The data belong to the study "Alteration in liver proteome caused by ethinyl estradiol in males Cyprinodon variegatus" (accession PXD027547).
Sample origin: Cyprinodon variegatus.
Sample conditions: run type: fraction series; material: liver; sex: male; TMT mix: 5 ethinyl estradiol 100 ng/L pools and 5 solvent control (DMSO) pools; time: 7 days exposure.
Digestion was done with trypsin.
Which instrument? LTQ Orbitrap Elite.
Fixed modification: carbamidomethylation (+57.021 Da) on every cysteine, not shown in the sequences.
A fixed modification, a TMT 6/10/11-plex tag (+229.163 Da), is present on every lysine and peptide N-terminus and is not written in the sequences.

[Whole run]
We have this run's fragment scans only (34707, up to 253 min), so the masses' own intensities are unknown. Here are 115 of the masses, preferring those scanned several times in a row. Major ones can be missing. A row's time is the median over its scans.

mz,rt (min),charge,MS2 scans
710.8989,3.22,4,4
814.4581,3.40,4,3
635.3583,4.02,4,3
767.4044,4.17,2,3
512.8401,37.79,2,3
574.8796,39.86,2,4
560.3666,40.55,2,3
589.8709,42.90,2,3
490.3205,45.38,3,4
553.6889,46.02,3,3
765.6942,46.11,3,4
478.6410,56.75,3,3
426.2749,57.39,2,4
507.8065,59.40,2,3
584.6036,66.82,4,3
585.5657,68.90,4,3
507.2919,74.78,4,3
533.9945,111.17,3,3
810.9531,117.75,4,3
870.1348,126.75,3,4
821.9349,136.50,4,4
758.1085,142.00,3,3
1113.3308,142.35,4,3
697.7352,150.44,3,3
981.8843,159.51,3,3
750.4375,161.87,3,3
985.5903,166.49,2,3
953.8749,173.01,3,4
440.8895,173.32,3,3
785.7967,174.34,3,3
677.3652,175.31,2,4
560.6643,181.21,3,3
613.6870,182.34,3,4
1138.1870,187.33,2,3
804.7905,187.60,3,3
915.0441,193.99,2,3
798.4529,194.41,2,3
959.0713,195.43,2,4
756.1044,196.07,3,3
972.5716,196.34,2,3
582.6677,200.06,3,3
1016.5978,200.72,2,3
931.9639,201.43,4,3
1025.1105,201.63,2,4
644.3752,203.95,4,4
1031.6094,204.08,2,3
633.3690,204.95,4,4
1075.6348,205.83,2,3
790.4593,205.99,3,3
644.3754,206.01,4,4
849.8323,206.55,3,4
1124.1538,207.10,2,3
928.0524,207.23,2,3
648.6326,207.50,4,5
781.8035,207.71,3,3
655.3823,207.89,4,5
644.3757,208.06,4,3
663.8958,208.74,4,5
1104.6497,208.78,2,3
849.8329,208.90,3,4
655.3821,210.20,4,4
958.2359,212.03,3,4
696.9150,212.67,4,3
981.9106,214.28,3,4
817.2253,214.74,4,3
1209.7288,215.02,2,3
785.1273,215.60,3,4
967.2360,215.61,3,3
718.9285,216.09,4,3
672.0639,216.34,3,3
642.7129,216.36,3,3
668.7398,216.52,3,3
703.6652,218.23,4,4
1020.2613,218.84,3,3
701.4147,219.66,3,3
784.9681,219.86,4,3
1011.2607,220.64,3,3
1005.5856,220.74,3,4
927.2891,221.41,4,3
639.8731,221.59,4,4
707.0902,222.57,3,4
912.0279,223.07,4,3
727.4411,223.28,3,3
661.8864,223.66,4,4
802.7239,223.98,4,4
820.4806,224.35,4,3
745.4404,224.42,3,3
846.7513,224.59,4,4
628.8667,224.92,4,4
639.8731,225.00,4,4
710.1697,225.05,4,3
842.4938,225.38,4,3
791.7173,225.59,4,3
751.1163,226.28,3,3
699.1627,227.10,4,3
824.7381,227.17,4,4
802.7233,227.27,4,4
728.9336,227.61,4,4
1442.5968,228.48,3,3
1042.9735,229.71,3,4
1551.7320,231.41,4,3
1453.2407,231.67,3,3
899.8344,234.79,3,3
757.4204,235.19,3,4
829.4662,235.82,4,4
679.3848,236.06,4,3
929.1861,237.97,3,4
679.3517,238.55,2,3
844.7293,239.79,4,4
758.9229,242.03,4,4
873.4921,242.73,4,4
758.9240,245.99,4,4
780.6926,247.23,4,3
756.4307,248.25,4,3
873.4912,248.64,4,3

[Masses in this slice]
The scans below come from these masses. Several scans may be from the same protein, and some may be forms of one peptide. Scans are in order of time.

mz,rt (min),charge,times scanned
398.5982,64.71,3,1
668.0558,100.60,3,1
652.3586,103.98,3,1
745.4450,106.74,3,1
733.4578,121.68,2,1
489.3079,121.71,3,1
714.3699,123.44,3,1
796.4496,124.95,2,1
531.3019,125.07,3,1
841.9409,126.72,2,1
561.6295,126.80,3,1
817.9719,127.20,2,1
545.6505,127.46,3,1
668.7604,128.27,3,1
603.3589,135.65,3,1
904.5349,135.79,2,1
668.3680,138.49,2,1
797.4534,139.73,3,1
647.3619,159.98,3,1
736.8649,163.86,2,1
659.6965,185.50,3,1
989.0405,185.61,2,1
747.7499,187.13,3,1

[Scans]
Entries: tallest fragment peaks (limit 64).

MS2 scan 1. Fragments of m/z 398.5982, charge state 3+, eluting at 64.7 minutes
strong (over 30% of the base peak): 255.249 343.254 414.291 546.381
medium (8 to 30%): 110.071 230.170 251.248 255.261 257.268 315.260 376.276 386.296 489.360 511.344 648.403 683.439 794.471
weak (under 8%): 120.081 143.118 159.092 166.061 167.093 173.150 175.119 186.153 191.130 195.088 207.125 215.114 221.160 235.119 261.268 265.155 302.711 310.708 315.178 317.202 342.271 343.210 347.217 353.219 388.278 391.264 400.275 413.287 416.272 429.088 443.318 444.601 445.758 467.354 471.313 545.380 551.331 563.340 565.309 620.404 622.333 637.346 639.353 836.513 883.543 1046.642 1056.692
Possible peptides:
* LAPHGIK (99%)
Protein: Fatty acid synthase (A0A3Q2DYF7)
Ions assigned:
- 110.07: H immonium
- 167.09: HG-CO internal
- 195.09: HG internal
- 207.13: PH-CO internal
- 230.17: intact tag
- 235.12: PH internal
- 315.26: a1
- 343.25: b1
- 353.22: b5++
- 376.28: y1
- 386.30: a2
- 414.29: b2
- 489.36: y2
- 511.34: b3
- 546.38: y3
- 620.40: a4
- 648.40: b4
- 683.44: y4

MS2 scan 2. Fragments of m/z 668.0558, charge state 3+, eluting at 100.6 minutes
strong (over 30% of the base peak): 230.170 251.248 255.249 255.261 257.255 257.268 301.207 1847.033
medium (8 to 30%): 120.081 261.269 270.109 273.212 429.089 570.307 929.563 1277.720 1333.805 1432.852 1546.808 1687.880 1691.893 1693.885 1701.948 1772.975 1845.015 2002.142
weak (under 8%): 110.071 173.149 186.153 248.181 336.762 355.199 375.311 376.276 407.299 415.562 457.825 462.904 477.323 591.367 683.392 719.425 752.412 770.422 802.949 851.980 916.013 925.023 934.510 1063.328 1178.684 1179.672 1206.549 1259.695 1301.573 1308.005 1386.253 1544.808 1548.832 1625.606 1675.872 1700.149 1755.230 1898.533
Possible peptides:
* APGDISFRPLNQTK (99%)
Protein: Phenylalanine--tRNA ligase beta subunit (A0A3Q2EDM5)
Ions assigned:
- 120.08: F immonium
- 230.17: intact tag
- 270.11: PGD internal
- 273.21: a1
- 301.21: b1
- 376.28: y1
- 477.32: y2
- 570.31: b4
- 683.39: b5
- 719.43: y4
- 752.41: b6-H2O
- 770.42: b6
- 802.95: y12++
- 929.56: y6
- 1432.85: y10
- 1701.95: y13
- 2002.14: precursor

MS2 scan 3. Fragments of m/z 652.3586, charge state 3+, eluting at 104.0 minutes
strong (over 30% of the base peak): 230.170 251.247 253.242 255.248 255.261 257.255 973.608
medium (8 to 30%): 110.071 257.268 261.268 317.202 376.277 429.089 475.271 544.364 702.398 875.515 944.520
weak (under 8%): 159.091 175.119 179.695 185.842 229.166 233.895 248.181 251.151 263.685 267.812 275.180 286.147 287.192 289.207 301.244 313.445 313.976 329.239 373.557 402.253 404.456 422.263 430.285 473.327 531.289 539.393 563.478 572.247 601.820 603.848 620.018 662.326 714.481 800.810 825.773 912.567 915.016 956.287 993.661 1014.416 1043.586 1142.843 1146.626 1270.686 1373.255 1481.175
Possible peptides:
* TGSVQLEVHLMPATSR (55%)
Protein: Fatty acid synthase (A0A3Q2DYF7), if the peptide is right
Ions assigned:
- 110.07: H immonium
- 175.12: y1
- 230.17: intact tag
- 475.27: b3
- 531.29: y5
- 662.33: y6
- 702.40: b5
- 944.52: b7
- 1043.59: b8

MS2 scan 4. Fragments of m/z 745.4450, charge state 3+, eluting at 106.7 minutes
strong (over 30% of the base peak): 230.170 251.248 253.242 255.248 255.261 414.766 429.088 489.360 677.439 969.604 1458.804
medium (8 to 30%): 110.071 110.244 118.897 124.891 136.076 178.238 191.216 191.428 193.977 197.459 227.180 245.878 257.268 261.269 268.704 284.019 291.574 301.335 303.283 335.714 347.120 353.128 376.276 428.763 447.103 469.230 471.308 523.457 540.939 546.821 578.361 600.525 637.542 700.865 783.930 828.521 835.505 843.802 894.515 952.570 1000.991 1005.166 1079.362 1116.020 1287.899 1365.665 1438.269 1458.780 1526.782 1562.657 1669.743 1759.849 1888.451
Possible peptides:
* RQGVSVLVSTSDVSTLK (99%)
Protein: Fatty acid synthase (A0A3Q2DYF7)
Ions assigned:
- 230.17: intact tag
- 335.71: b4++
- 376.28: y1
- 428.76: b6++
- 489.36: y2
- 578.36: b9++
- 677.44: y4
- 952.57: b7-NH3
- 969.60: b7
- 1458.80: b12

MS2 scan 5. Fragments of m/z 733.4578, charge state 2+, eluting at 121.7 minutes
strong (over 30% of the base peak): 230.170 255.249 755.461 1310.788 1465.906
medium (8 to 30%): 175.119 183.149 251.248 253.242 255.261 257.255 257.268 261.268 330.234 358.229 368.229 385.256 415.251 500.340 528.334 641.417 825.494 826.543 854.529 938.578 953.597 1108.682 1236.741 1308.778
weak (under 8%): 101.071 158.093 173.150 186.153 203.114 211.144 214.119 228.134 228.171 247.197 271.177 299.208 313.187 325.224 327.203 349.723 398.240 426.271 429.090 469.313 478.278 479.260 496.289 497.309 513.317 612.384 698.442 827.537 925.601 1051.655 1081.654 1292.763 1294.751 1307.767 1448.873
Possible peptides:
* QGILGGVVQPLR (99%)
Protein: Fatty acid synthase (A0A3Q2DYF7)
Ions assigned:
- 101.07: Q immonium
- 158.09: y1-NH3
- 175.12: y1
- 214.12: GGV internal
- 228.13: LGG internal
- 230.17: intact tag
- 271.18: y2-NH3
- 313.19: GGVV internal
- 327.20: VVQ internal
- 330.23: a1
- 358.23: b1
- 368.23: y3-NH3
- 385.26: y3
- 415.25: b2
- 496.29: y4-NH3
- 500.34: a3
- 513.32: y4
- 528.33: b3
- 612.38: y5
- 641.42: b4
- 698.44: b5
- 755.46: b6
- 825.49: y8
- 854.53: b7
- 925.60: a8
- 938.58: y9
- 953.60: b8
- 1051.66: y10
- 1081.65: b9
- 1108.68: y11
- 1465.91: precursor

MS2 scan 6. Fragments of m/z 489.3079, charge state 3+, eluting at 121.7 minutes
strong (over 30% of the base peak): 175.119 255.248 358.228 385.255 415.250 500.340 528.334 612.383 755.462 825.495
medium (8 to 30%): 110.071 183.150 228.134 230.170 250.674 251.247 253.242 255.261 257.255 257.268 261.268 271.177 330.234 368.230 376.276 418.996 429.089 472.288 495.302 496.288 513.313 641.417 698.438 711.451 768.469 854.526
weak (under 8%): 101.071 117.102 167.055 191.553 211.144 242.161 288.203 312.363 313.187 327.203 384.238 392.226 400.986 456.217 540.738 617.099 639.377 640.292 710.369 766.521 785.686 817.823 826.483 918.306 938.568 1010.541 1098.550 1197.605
The same neutral mass as scan 5, in a different charge state and at about the same time. Recurring here: scan 5's b5, b6, b7, y1, y3, y4, y5 and y8.
Possible peptides:
* QGILGGVVQPLR (99%)
Protein: Fatty acid synthase (A0A3Q2DYF7)
Ions assigned:
- 101.07: Q immonium
- 175.12: y1
- 183.15: PL-CO internal
- 211.14: PL internal
- 228.13: VQ internal
- 230.17: intact tag
- 271.18: y2-NH3
- 288.20: y2
- 313.19: GGVV internal
- 327.20: VVQ internal
- 330.23: a1
- 358.23: b1
- 368.23: y3-NH3
- 385.26: y3
- 415.25: b2
- 495.30: y4-H2O
- 496.29: y4-NH3
- 500.34: a3
- 513.31: y4
- 528.33: b3
- 612.38: y5
- 641.42: b4
- 698.44: b5
- 711.45: y6
- 755.46: b6
- 768.47: y7
- 825.50: y8
- 854.53: b7

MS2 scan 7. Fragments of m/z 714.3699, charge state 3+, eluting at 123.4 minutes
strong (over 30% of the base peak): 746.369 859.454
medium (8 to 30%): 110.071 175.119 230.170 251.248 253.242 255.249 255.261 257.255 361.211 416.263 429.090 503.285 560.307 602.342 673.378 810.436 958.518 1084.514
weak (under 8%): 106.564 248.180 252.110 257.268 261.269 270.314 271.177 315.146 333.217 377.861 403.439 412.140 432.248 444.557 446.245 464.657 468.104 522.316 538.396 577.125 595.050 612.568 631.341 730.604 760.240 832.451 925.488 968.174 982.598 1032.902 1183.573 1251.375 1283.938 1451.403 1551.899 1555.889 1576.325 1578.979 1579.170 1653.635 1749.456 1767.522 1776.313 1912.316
Possible peptides:
* MAAGADLVVCNHAWGALR (99%)
Protein: Fatty acid synthase (A0A3Q2DYF7)
Ions assigned:
- 110.07: H immonium
- 175.12: y1
- 230.17: intact tag
- 252.11: NH internal
- 271.18: y2-NH3
- 315.15: AWG internal
- 333.22: a1
- 361.21: b1
- 412.14: CNH internal
- 416.26: y4
- 432.25: b2
- 503.29: b3
- 560.31: b4
- 602.34: y5
- 631.34: b5
- 673.38: y6
- 746.37: b6
- 810.44: y7
- 859.45: b7
- 958.52: b8
- 1084.51: y9
- 1183.57: y10

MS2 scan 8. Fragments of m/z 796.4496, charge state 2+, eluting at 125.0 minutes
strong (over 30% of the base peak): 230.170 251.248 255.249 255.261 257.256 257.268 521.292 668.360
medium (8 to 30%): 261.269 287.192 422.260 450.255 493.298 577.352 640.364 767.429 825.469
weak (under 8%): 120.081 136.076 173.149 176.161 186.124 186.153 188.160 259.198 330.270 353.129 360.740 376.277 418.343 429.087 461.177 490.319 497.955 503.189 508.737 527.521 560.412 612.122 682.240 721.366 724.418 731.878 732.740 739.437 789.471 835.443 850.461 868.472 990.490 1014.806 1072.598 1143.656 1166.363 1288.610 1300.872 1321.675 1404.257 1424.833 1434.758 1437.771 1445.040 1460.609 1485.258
Possible peptides:
* GYAFVTFSNK (99%)
Protein: APOBEC1 complementation factor (A0A3Q2CSH6)
Ions assigned:
- 120.08: F immonium
- 136.08: Y immonium
- 230.17: intact tag
- 259.20: a1
- 287.19: b1
- 376.28: y1
- 422.26: a2
- 450.26: b2
- 490.32: y2
- 493.30: a3
- 521.29: b3
- 577.35: y3
- 640.36: a4
- 668.36: b4
- 724.42: y4
- 739.44: a5
- 767.43: b5
- 825.47: y5
- 850.46: b6-H2O
- 868.47: b6

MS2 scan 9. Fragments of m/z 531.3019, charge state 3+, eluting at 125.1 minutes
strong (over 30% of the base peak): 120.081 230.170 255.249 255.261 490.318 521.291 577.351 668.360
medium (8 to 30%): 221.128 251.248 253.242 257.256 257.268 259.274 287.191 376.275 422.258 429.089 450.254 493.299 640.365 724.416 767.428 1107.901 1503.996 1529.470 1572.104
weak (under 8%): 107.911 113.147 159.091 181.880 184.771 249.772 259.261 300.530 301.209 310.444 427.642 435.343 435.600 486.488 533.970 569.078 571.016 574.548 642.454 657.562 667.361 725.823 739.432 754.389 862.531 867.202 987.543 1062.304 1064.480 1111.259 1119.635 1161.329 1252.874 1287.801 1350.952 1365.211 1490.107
Same neutral mass as scan 8, at another charge and at about the same time. Recurring here: scan 8's b2, b3, b4, b5, y1, y2, y3 and y4.
Possible peptides:
* GYAFVTFSNK (99%)
Protein: APOBEC1 complementation factor (A0A3Q2CSH6)
Ions assigned:
- 120.08: F immonium
- 230.17: intact tag
- 287.19: b1
- 376.28: y1
- 422.26: a2
- 450.25: b2
- 490.32: y2
- 493.30: a3
- 521.29: b3
- 577.35: y3
- 640.37: a4
- 668.36: b4
- 724.42: y4
- 739.43: a5
- 767.43: b5

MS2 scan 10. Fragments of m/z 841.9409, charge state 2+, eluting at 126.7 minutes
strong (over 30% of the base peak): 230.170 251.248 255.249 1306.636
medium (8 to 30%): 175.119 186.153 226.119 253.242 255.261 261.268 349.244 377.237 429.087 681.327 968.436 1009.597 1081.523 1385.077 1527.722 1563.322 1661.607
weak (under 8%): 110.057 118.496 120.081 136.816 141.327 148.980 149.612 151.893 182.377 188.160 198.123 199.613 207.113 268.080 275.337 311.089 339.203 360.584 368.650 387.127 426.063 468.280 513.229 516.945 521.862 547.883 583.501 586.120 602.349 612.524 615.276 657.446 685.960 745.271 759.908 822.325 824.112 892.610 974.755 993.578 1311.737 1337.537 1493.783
Possible peptides:
* FPQLSAESFANSR (90%)
Protein: Fatty acid synthase (A0A3Q2DYF7)
Ions assigned:
- 120.08: F immonium
- 175.12: y1
- 230.17: intact tag
- 349.24: a1
- 377.24: b1
- 602.35: b3
- 681.33: y6
- 968.44: y9
- 1081.52: y10
- 1306.64: y12

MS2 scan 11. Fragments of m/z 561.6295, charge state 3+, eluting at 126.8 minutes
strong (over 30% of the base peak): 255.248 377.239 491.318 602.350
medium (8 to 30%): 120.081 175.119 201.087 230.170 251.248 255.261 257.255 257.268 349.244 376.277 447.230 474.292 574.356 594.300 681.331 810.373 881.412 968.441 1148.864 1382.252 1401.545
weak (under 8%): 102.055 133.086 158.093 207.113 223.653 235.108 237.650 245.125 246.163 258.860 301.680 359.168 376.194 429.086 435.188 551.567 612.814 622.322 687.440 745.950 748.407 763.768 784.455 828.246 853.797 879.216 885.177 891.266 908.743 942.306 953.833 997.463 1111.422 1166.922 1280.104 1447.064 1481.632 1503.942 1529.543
Same neutral mass as scan 10, at another charge and at about the same time. Shared peaks include scan 10's b1, b3, y1, y6 and y9.
Possible peptides:
* FPQLSAESFANSR (99%)
Protein: Fatty acid synthase (A0A3Q2DYF7)
Ions assigned:
- 102.06: E immonium
- 120.08: F immonium
- 158.09: y1-NH3
- 175.12: y1
- 201.09: AE internal
- 207.11: SF-CO internal
- 230.17: intact tag
- 235.11: SF internal
- 245.13: y2-NH3
- 349.24: a1
- 359.17: y3-NH3
- 376.19: y3
- 377.24: b1
- 435.19: AESF internal
- 447.23: y4
- 474.29: b2
- 574.36: a3
- 594.30: y5
- 602.35: b3
- 681.33: y6
- 784.46: b5-H2O
- 810.37: y7
- 881.41: y8
- 968.44: y9

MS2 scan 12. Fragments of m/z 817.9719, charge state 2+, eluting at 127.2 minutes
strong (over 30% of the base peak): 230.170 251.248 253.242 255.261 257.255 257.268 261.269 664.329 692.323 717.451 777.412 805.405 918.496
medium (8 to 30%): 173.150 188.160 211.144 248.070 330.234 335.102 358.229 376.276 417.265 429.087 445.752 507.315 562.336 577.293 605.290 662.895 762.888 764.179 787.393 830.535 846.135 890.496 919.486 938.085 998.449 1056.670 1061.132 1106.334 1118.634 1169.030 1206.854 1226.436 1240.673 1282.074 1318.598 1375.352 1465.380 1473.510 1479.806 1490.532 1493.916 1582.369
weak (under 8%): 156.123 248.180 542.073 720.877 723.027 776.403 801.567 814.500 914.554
Possible peptides:
* QSCSILPLMK (99%)
Protein: Fatty acid synthase (A0A3Q2DYF7)
Ions assigned:
- 230.17: intact tag
- 330.23: a1
- 335.10: SCS internal
- 358.23: b1
- 376.28: y1
- 417.27: a2
- 507.32: y2
- 577.29: a3
- 605.29: b3
- 664.33: a4
- 692.32: b4
- 717.45: y4
- 777.41: a5
- 787.39: b5-H2O
- 805.41: b5
- 830.54: y5
- 890.50: a6
- 918.50: b6

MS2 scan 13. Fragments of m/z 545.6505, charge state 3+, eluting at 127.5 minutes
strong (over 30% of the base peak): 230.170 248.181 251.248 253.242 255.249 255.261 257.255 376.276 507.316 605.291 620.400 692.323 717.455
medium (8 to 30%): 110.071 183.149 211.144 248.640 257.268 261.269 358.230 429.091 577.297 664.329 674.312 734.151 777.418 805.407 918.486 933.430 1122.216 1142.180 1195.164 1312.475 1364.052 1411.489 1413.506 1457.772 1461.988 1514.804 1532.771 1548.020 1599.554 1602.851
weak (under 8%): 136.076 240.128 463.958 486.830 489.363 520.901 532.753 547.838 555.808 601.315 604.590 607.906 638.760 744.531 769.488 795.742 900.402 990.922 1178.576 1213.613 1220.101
Same neutral mass as scan 12, in a different charge state and at about the same time. Shared peaks include scan 12's b1, b3, b4, b5, b6, y1, y2 and y4.
Possible peptides:
* QSCSILPLMK (99%)
Protein: Fatty acid synthase (A0A3Q2DYF7)
Ions assigned:
- 230.17: intact tag
- 358.23: b1
- 376.28: y1
- 507.32: y2
- 577.30: a3
- 605.29: b3
- 620.40: y3
- 664.33: a4
- 674.31: b4-H2O
- 692.32: b4
- 717.46: y4
- 805.41: b5
- 918.49: b6

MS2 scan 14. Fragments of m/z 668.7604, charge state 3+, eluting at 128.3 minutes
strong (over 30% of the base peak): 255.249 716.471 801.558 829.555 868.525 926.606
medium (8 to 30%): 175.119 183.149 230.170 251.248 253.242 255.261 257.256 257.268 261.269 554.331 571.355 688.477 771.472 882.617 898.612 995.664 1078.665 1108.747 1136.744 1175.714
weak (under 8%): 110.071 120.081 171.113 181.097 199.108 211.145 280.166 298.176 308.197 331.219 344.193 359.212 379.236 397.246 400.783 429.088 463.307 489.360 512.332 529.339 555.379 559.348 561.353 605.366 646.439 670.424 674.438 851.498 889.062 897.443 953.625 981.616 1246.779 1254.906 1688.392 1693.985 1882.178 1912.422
Possible peptides:
* EKLPPIPTVPLSVR (99%)
Protein: Translocase of outer mitochondrial membrane 34 (A0A3Q2CK20)
Ions assigned:
- 171.11: PT-CO internal
- 175.12: y1
- 181.10: PT-H2O internal
- 183.15: LP-CO internal
- 199.11: PT internal
- 211.15: LP internal
- 230.17: intact tag
- 280.17: PTV-H2O internal
- 298.18: PTV internal
- 308.20: LPP internal
- 331.22: a1
- 344.19: y3-NH3
- 359.21: b1
- 397.25: VPLS internal
- 512.33: b5++
- 554.33: y5-NH3
- 571.36: y5
- 605.37: PPIPTV internal
- 670.42: y6
- 688.48: a2
- 716.47: b2
- 771.47: y7
- 801.56: a3
- 829.56: b3
- 851.50: y8-NH3
- 868.53: y8
- 898.61: a4
- 926.61: b4
- 981.62: y9
- 1078.67: y10
- 1108.75: a6
- 1136.74: b6
- 1175.71: y11

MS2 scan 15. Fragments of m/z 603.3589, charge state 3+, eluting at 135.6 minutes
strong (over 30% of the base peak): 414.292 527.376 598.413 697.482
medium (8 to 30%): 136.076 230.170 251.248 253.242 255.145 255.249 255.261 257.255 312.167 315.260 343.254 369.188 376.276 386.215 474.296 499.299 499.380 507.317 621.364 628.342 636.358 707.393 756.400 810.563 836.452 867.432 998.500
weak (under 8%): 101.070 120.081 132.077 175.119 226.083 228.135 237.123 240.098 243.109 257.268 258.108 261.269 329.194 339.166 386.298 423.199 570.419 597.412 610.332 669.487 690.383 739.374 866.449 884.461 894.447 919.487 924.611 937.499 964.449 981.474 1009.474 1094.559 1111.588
Possible peptides:
* LAIAVLNQQEIGGPR (99%)
Protein: Alpha-galactosidase (A0A3Q2CEZ1)
Ions assigned:
- 101.07: Q immonium
- 175.12: y1
- 228.14: LN internal
- 230.17: intact tag
- 240.10: QE-H2O internal
- 243.11: NQ internal
- 255.15: y2-NH3
- 258.11: QE internal
- 312.17: y3-NH3
- 315.26: a1
- 329.19: y3
- 343.25: b1
- 369.19: y4-NH3
- 386.22: y4
- 386.30: a2
- 414.29: b2
- 499.30: y5
- 499.38: a3
- 527.38: b3
- 570.42: a4
- 598.41: b4
- 610.33: y6-H2O
- 628.34: y6
- 669.49: a5
- 697.48: b5
- 739.37: y7-NH3
- 756.40: y7
- 810.56: b6
- 866.45: y8-H2O
- 867.43: y8-NH3
- 884.46: y8
- 924.61: b7
- 981.47: y9-NH3
- 998.50: y9
- 1094.56: y10-NH3
- 1111.59: y10
Likely co-fragmented peptide: LMFSQTYAEMK (3+), giving y1 376.28, b2 474.30, y2 507.32, b3 621.36, y3 636.36, y4 707.39, b5 836.45, b6 937.50

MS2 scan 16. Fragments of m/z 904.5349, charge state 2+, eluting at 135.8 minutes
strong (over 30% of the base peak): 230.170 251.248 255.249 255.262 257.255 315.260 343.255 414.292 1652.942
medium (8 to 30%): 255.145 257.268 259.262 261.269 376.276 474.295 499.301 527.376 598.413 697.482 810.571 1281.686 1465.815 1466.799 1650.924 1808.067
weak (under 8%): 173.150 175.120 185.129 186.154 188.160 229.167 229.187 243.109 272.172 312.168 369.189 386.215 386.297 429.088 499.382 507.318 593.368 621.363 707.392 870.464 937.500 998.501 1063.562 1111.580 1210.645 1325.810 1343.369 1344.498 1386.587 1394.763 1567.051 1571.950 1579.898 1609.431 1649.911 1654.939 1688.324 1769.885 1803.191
Same neutral mass as scan 15, at another charge and at about the same time. Recurring here: that scan's b4, b5, b6, y1, y4, y5, y9 and y10.
Possible peptides:
* LAIAVLNQQEIGGPR (99%)
Protein: Alpha-galactosidase (A0A3Q2CEZ1)
Ions assigned:
- 175.12: y1
- 230.17: intact tag
- 255.15: y2-NH3
- 272.17: y2
- 312.17: y3-NH3
- 315.26: a1
- 343.26: b1
- 369.19: y4-NH3
- 386.22: y4
- 386.30: a2
- 414.29: b2
- 499.30: y5
- 499.38: a3
- 527.38: b3
- 598.41: b4
- 697.48: b5
- 810.57: b6
- 998.50: y9
- 1111.58: y10
- 1210.65: y11
- 1281.69: y12
- 1465.82: y14
- 1808.07: precursor
Likely co-fragmented peptide: LMFSQTYAEMK (2+), giving y1 376.28, b2 474.30, y2 507.32, b3 621.36, y4 707.39, y5 870.46, b6 937.50

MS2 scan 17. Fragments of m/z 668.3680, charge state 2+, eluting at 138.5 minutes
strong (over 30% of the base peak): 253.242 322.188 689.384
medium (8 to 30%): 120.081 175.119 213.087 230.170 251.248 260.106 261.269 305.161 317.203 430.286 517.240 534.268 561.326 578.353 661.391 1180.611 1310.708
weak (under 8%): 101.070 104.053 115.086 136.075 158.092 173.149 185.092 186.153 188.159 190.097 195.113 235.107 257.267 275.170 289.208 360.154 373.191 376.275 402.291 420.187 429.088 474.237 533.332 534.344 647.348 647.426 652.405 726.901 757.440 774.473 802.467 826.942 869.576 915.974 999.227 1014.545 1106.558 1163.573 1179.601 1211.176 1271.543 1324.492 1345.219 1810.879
Possible peptides:
* SLMQLPDFR (99%)
Protein: Fatty acid synthase (A0A3Q2DYF7)
Ions assigned:
- 101.07: Q immonium
- 104.05: M immonium
- 120.08: F immonium
- 158.09: y1-NH3
- 175.12: y1
- 185.09: PD-CO internal
- 213.09: PD internal
- 230.17: intact tag
- 260.11: MQ internal
- 289.21: a1
- 305.16: y2-NH3
- 317.20: b1
- 322.19: y2
- 360.15: PDF internal
- 373.19: LMQ internal
- 402.29: a2
- 420.19: y3-NH3
- 430.29: b2
- 517.24: y4-NH3
- 533.33: a3
- 534.27: y4
- 561.33: b3
- 647.35: y5
- 661.39: a4
- 689.38: b4
- 774.47: a5
- 802.47: b5
- 1014.55: b7

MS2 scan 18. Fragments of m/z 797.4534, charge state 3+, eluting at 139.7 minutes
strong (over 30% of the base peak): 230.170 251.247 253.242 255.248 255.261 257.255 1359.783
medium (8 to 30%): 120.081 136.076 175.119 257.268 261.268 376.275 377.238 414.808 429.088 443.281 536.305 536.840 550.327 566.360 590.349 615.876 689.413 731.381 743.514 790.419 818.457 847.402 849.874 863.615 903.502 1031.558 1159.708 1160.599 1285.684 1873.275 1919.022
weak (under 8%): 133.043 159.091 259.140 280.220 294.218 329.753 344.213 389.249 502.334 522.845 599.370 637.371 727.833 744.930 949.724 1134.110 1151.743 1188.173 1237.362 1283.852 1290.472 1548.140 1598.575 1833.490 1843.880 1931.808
Possible peptides:
* KVGISESAEQICQLLTR (99%)
Protein: Phenylalanine--tRNA ligase beta subunit (A0A3Q2EDM5)
Ions assigned:
- 133.04: C(cam) immonium
- 175.12: y1
- 230.17: intact tag
- 259.14: y2-NH3
- 294.22: b1++
- 389.25: y3
- 502.33: y4
- 536.84: b6++
- 615.88: b8++
- 743.51: b3
- 790.42: y6
- 903.50: y7
- 1031.56: y8
- 1159.71: b7
- 1160.60: y9
- 1359.78: b9

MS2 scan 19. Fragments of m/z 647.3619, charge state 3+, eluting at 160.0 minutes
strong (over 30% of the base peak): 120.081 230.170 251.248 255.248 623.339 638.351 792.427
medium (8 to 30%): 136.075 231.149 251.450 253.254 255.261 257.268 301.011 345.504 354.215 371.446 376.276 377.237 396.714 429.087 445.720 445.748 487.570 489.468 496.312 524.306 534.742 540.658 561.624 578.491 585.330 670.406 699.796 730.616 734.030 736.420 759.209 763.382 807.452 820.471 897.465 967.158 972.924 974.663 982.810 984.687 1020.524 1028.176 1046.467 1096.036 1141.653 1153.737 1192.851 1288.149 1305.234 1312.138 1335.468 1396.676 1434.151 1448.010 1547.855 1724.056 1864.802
Possible peptides:
* FFNPGVELALSCK (99%)
Protein: Beta-2-glycoprotein 1 (A0A3Q2FRN6)
Ions assigned:
- 120.08: F immonium
- 230.17: intact tag
- 376.28: y1
- 377.24: b1
- 496.31: a2
- 524.31: b2
- 623.34: y3
- 638.35: b3
- 736.42: y4
- 792.43: b5
- 807.45: y5
- 1020.52: b7

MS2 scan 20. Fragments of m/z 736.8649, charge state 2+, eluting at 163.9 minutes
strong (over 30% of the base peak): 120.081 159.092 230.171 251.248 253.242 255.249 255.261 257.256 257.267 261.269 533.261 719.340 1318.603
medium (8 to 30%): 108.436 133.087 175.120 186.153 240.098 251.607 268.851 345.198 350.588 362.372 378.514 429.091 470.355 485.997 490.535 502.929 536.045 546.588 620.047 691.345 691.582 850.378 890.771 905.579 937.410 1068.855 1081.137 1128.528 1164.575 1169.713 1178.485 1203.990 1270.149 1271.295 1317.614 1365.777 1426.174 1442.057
Possible peptides:
* DGMWMSFLTR (99%)
Protein: Acid ceramidase (A0A3Q2FQP6)
Ions assigned:
- 120.08: F immonium
- 159.09: W immonium
- 175.12: y1
- 230.17: intact tag
- 345.20: b1
- 533.26: b3
- 691.35: a4
- 719.34: b4
- 850.38: b5
- 937.41: b6
- 1128.53: y9

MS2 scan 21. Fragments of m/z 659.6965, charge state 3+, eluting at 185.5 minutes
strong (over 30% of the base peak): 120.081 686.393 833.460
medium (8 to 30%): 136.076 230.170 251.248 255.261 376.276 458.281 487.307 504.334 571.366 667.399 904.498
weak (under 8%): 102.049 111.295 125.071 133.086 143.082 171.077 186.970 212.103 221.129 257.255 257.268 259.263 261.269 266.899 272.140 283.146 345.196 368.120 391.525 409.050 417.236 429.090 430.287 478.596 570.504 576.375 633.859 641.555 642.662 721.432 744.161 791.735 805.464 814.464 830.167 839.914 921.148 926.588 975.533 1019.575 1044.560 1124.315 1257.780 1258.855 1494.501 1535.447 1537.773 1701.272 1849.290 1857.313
Possible peptides:
* DLLDFAASTFYQK (99%)
Protein: Fatty acid synthase (A0A3Q2DYF7)
Ions assigned:
- 120.08: F immonium
- 136.08: Y immonium
- 143.08: AA internal
- 230.17: intact tag
- 345.20: b1
- 376.28: y1
- 430.29: a2
- 458.28: b2
- 487.31: y2-NH3
- 504.33: y2
- 571.37: b3
- 667.40: y3
- 686.39: b4
- 805.46: a5
- 814.46: y4
- 833.46: b5
- 904.50: b6
- 975.53: b7
- 1044.56: b8-H2O

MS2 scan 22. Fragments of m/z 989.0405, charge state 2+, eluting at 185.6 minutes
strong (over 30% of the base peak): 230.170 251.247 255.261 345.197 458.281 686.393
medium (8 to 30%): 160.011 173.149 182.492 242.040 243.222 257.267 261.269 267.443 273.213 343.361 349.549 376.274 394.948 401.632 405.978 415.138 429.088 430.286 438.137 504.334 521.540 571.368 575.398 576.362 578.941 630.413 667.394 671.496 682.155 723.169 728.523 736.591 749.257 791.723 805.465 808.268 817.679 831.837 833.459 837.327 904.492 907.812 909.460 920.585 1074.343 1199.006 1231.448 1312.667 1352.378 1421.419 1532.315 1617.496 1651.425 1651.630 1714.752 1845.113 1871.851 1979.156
Same neutral mass as scan 21, in a different charge state and at about the same time. Shared peaks include scan 21's b2, b3, b4, b5, b6, y1, y2 and y3.
Possible peptides:
* DLLDFAASTFYQK (99%)
Protein: Fatty acid synthase (A0A3Q2DYF7)
Ions assigned:
- 230.17: intact tag
- 345.20: b1
- 376.27: y1
- 430.29: a2
- 458.28: b2
- 504.33: y2
- 571.37: b3
- 667.39: y3
- 686.39: b4
- 805.47: a5
- 833.46: b5
- 904.49: b6

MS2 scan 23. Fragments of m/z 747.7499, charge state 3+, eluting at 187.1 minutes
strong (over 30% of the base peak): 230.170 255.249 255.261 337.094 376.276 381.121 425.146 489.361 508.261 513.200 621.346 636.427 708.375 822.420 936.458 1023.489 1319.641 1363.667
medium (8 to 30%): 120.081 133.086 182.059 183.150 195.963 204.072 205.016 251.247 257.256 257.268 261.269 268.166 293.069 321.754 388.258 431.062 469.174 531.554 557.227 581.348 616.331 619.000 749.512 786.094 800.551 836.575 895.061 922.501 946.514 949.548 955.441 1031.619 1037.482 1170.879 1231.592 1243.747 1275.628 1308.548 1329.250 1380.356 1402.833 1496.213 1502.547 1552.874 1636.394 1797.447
Possible peptides:
* YDLSNNSPLGMALFLK (99%)
Protein: Fatty acid synthase (A0A3Q2DYF7)
Ions assigned:
- 120.08: F immonium
- 230.17: intact tag
- 268.17: PLG internal
- 376.28: y1
- 489.36: y2
- 508.26: b2
- 621.35: b3
- 636.43: y3
- 708.38: b4
- 749.51: y4
- 822.42: b5
- 936.46: b6
- 1023.49: b7

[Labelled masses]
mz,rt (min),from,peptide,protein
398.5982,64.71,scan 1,LAPHGIK,Fatty acid synthase (A0A3Q2DYF7)
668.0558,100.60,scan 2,APGDISFRPLNQTK,Phenylalanine--tRNA ligase beta subunit (A0A3Q2EDM5)
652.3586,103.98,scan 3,TGSVQLEVHLMPATSR (uncertain),"Fatty acid synthase (A0A3Q2DYF7), if the peptide is right"
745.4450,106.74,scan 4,RQGVSVLVSTSDVSTLK,Fatty acid synthase (A0A3Q2DYF7)
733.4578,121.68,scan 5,QGILGGVVQPLR,Fatty acid synthase (A0A3Q2DYF7)
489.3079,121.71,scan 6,QGILGGVVQPLR,Fatty acid synthase (A0A3Q2DYF7)
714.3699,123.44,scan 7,MAAGADLVVCNHAWGALR,Fatty acid synthase (A0A3Q2DYF7)
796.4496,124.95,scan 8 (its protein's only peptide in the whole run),GYAFVTFSNK,APOBEC1 complementation factor (A0A3Q2CSH6) (rests on one peptide)
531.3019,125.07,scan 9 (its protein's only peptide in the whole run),GYAFVTFSNK,APOBEC1 complementation factor (A0A3Q2CSH6) (rests on one peptide)
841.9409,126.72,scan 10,FPQLSAESFANSR,Fatty acid synthase (A0A3Q2DYF7)
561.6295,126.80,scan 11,FPQLSAESFANSR,Fatty acid synthase (A0A3Q2DYF7)
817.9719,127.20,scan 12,QSCSILPLMK,Fatty acid synthase (A0A3Q2DYF7)
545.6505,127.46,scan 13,QSCSILPLMK,Fatty acid synthase (A0A3Q2DYF7)
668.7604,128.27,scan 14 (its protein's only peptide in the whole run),EKLPPIPTVPLSVR,Translocase of outer mitochondrial membrane 34 (A0A3Q2CK20) (rests on one peptide)
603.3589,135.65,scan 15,LAIAVLNQQEIGGPR,Alpha-galactosidase (A0A3Q2CEZ1)
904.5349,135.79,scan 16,LAIAVLNQQEIGGPR,Alpha-galactosidase (A0A3Q2CEZ1)
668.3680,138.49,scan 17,SLMQLPDFR,Fatty acid synthase (A0A3Q2DYF7)
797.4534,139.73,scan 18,KVGISESAEQICQLLTR,Phenylalanine--tRNA ligase beta subunit (A0A3Q2EDM5)
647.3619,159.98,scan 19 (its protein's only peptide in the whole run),FFNPGVELALSCK,Beta-2-glycoprotein 1 (A0A3Q2FRN6) (rests on one peptide)
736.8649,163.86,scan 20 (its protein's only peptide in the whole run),DGMWMSFLTR,Acid ceramidase (A0A3Q2FQP6) (rests on one peptide)
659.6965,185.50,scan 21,DLLDFAASTFYQK,Fatty acid synthase (A0A3Q2DYF7)
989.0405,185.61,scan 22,DLLDFAASTFYQK,Fatty acid synthase (A0A3Q2DYF7)
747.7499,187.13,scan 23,YDLSNNSPLGMALFLK,Fatty acid synthase (A0A3Q2DYF7)

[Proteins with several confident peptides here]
- Scans 1, 4, 5, 6, 7, 10, 11, 12, 13, 17, 21, 22 and 23: 9 peptides of Fatty acid synthase (A0A3Q2DYF7). These scans cover residues 514-522, 756-765, 1134-1140, 1294-1311, 1573-1585, 1633-1648, 1677-1688, 1795-1811 and 2018-2030 of its 2085 residues. Scan 3 may belong here too.
- Scans 2 and 18: 2 peptides of Phenylalanine--tRNA ligase beta subunit (A0A3Q2EDM5). These scans cover residues 178-191 and 318-334 of its 458 residues.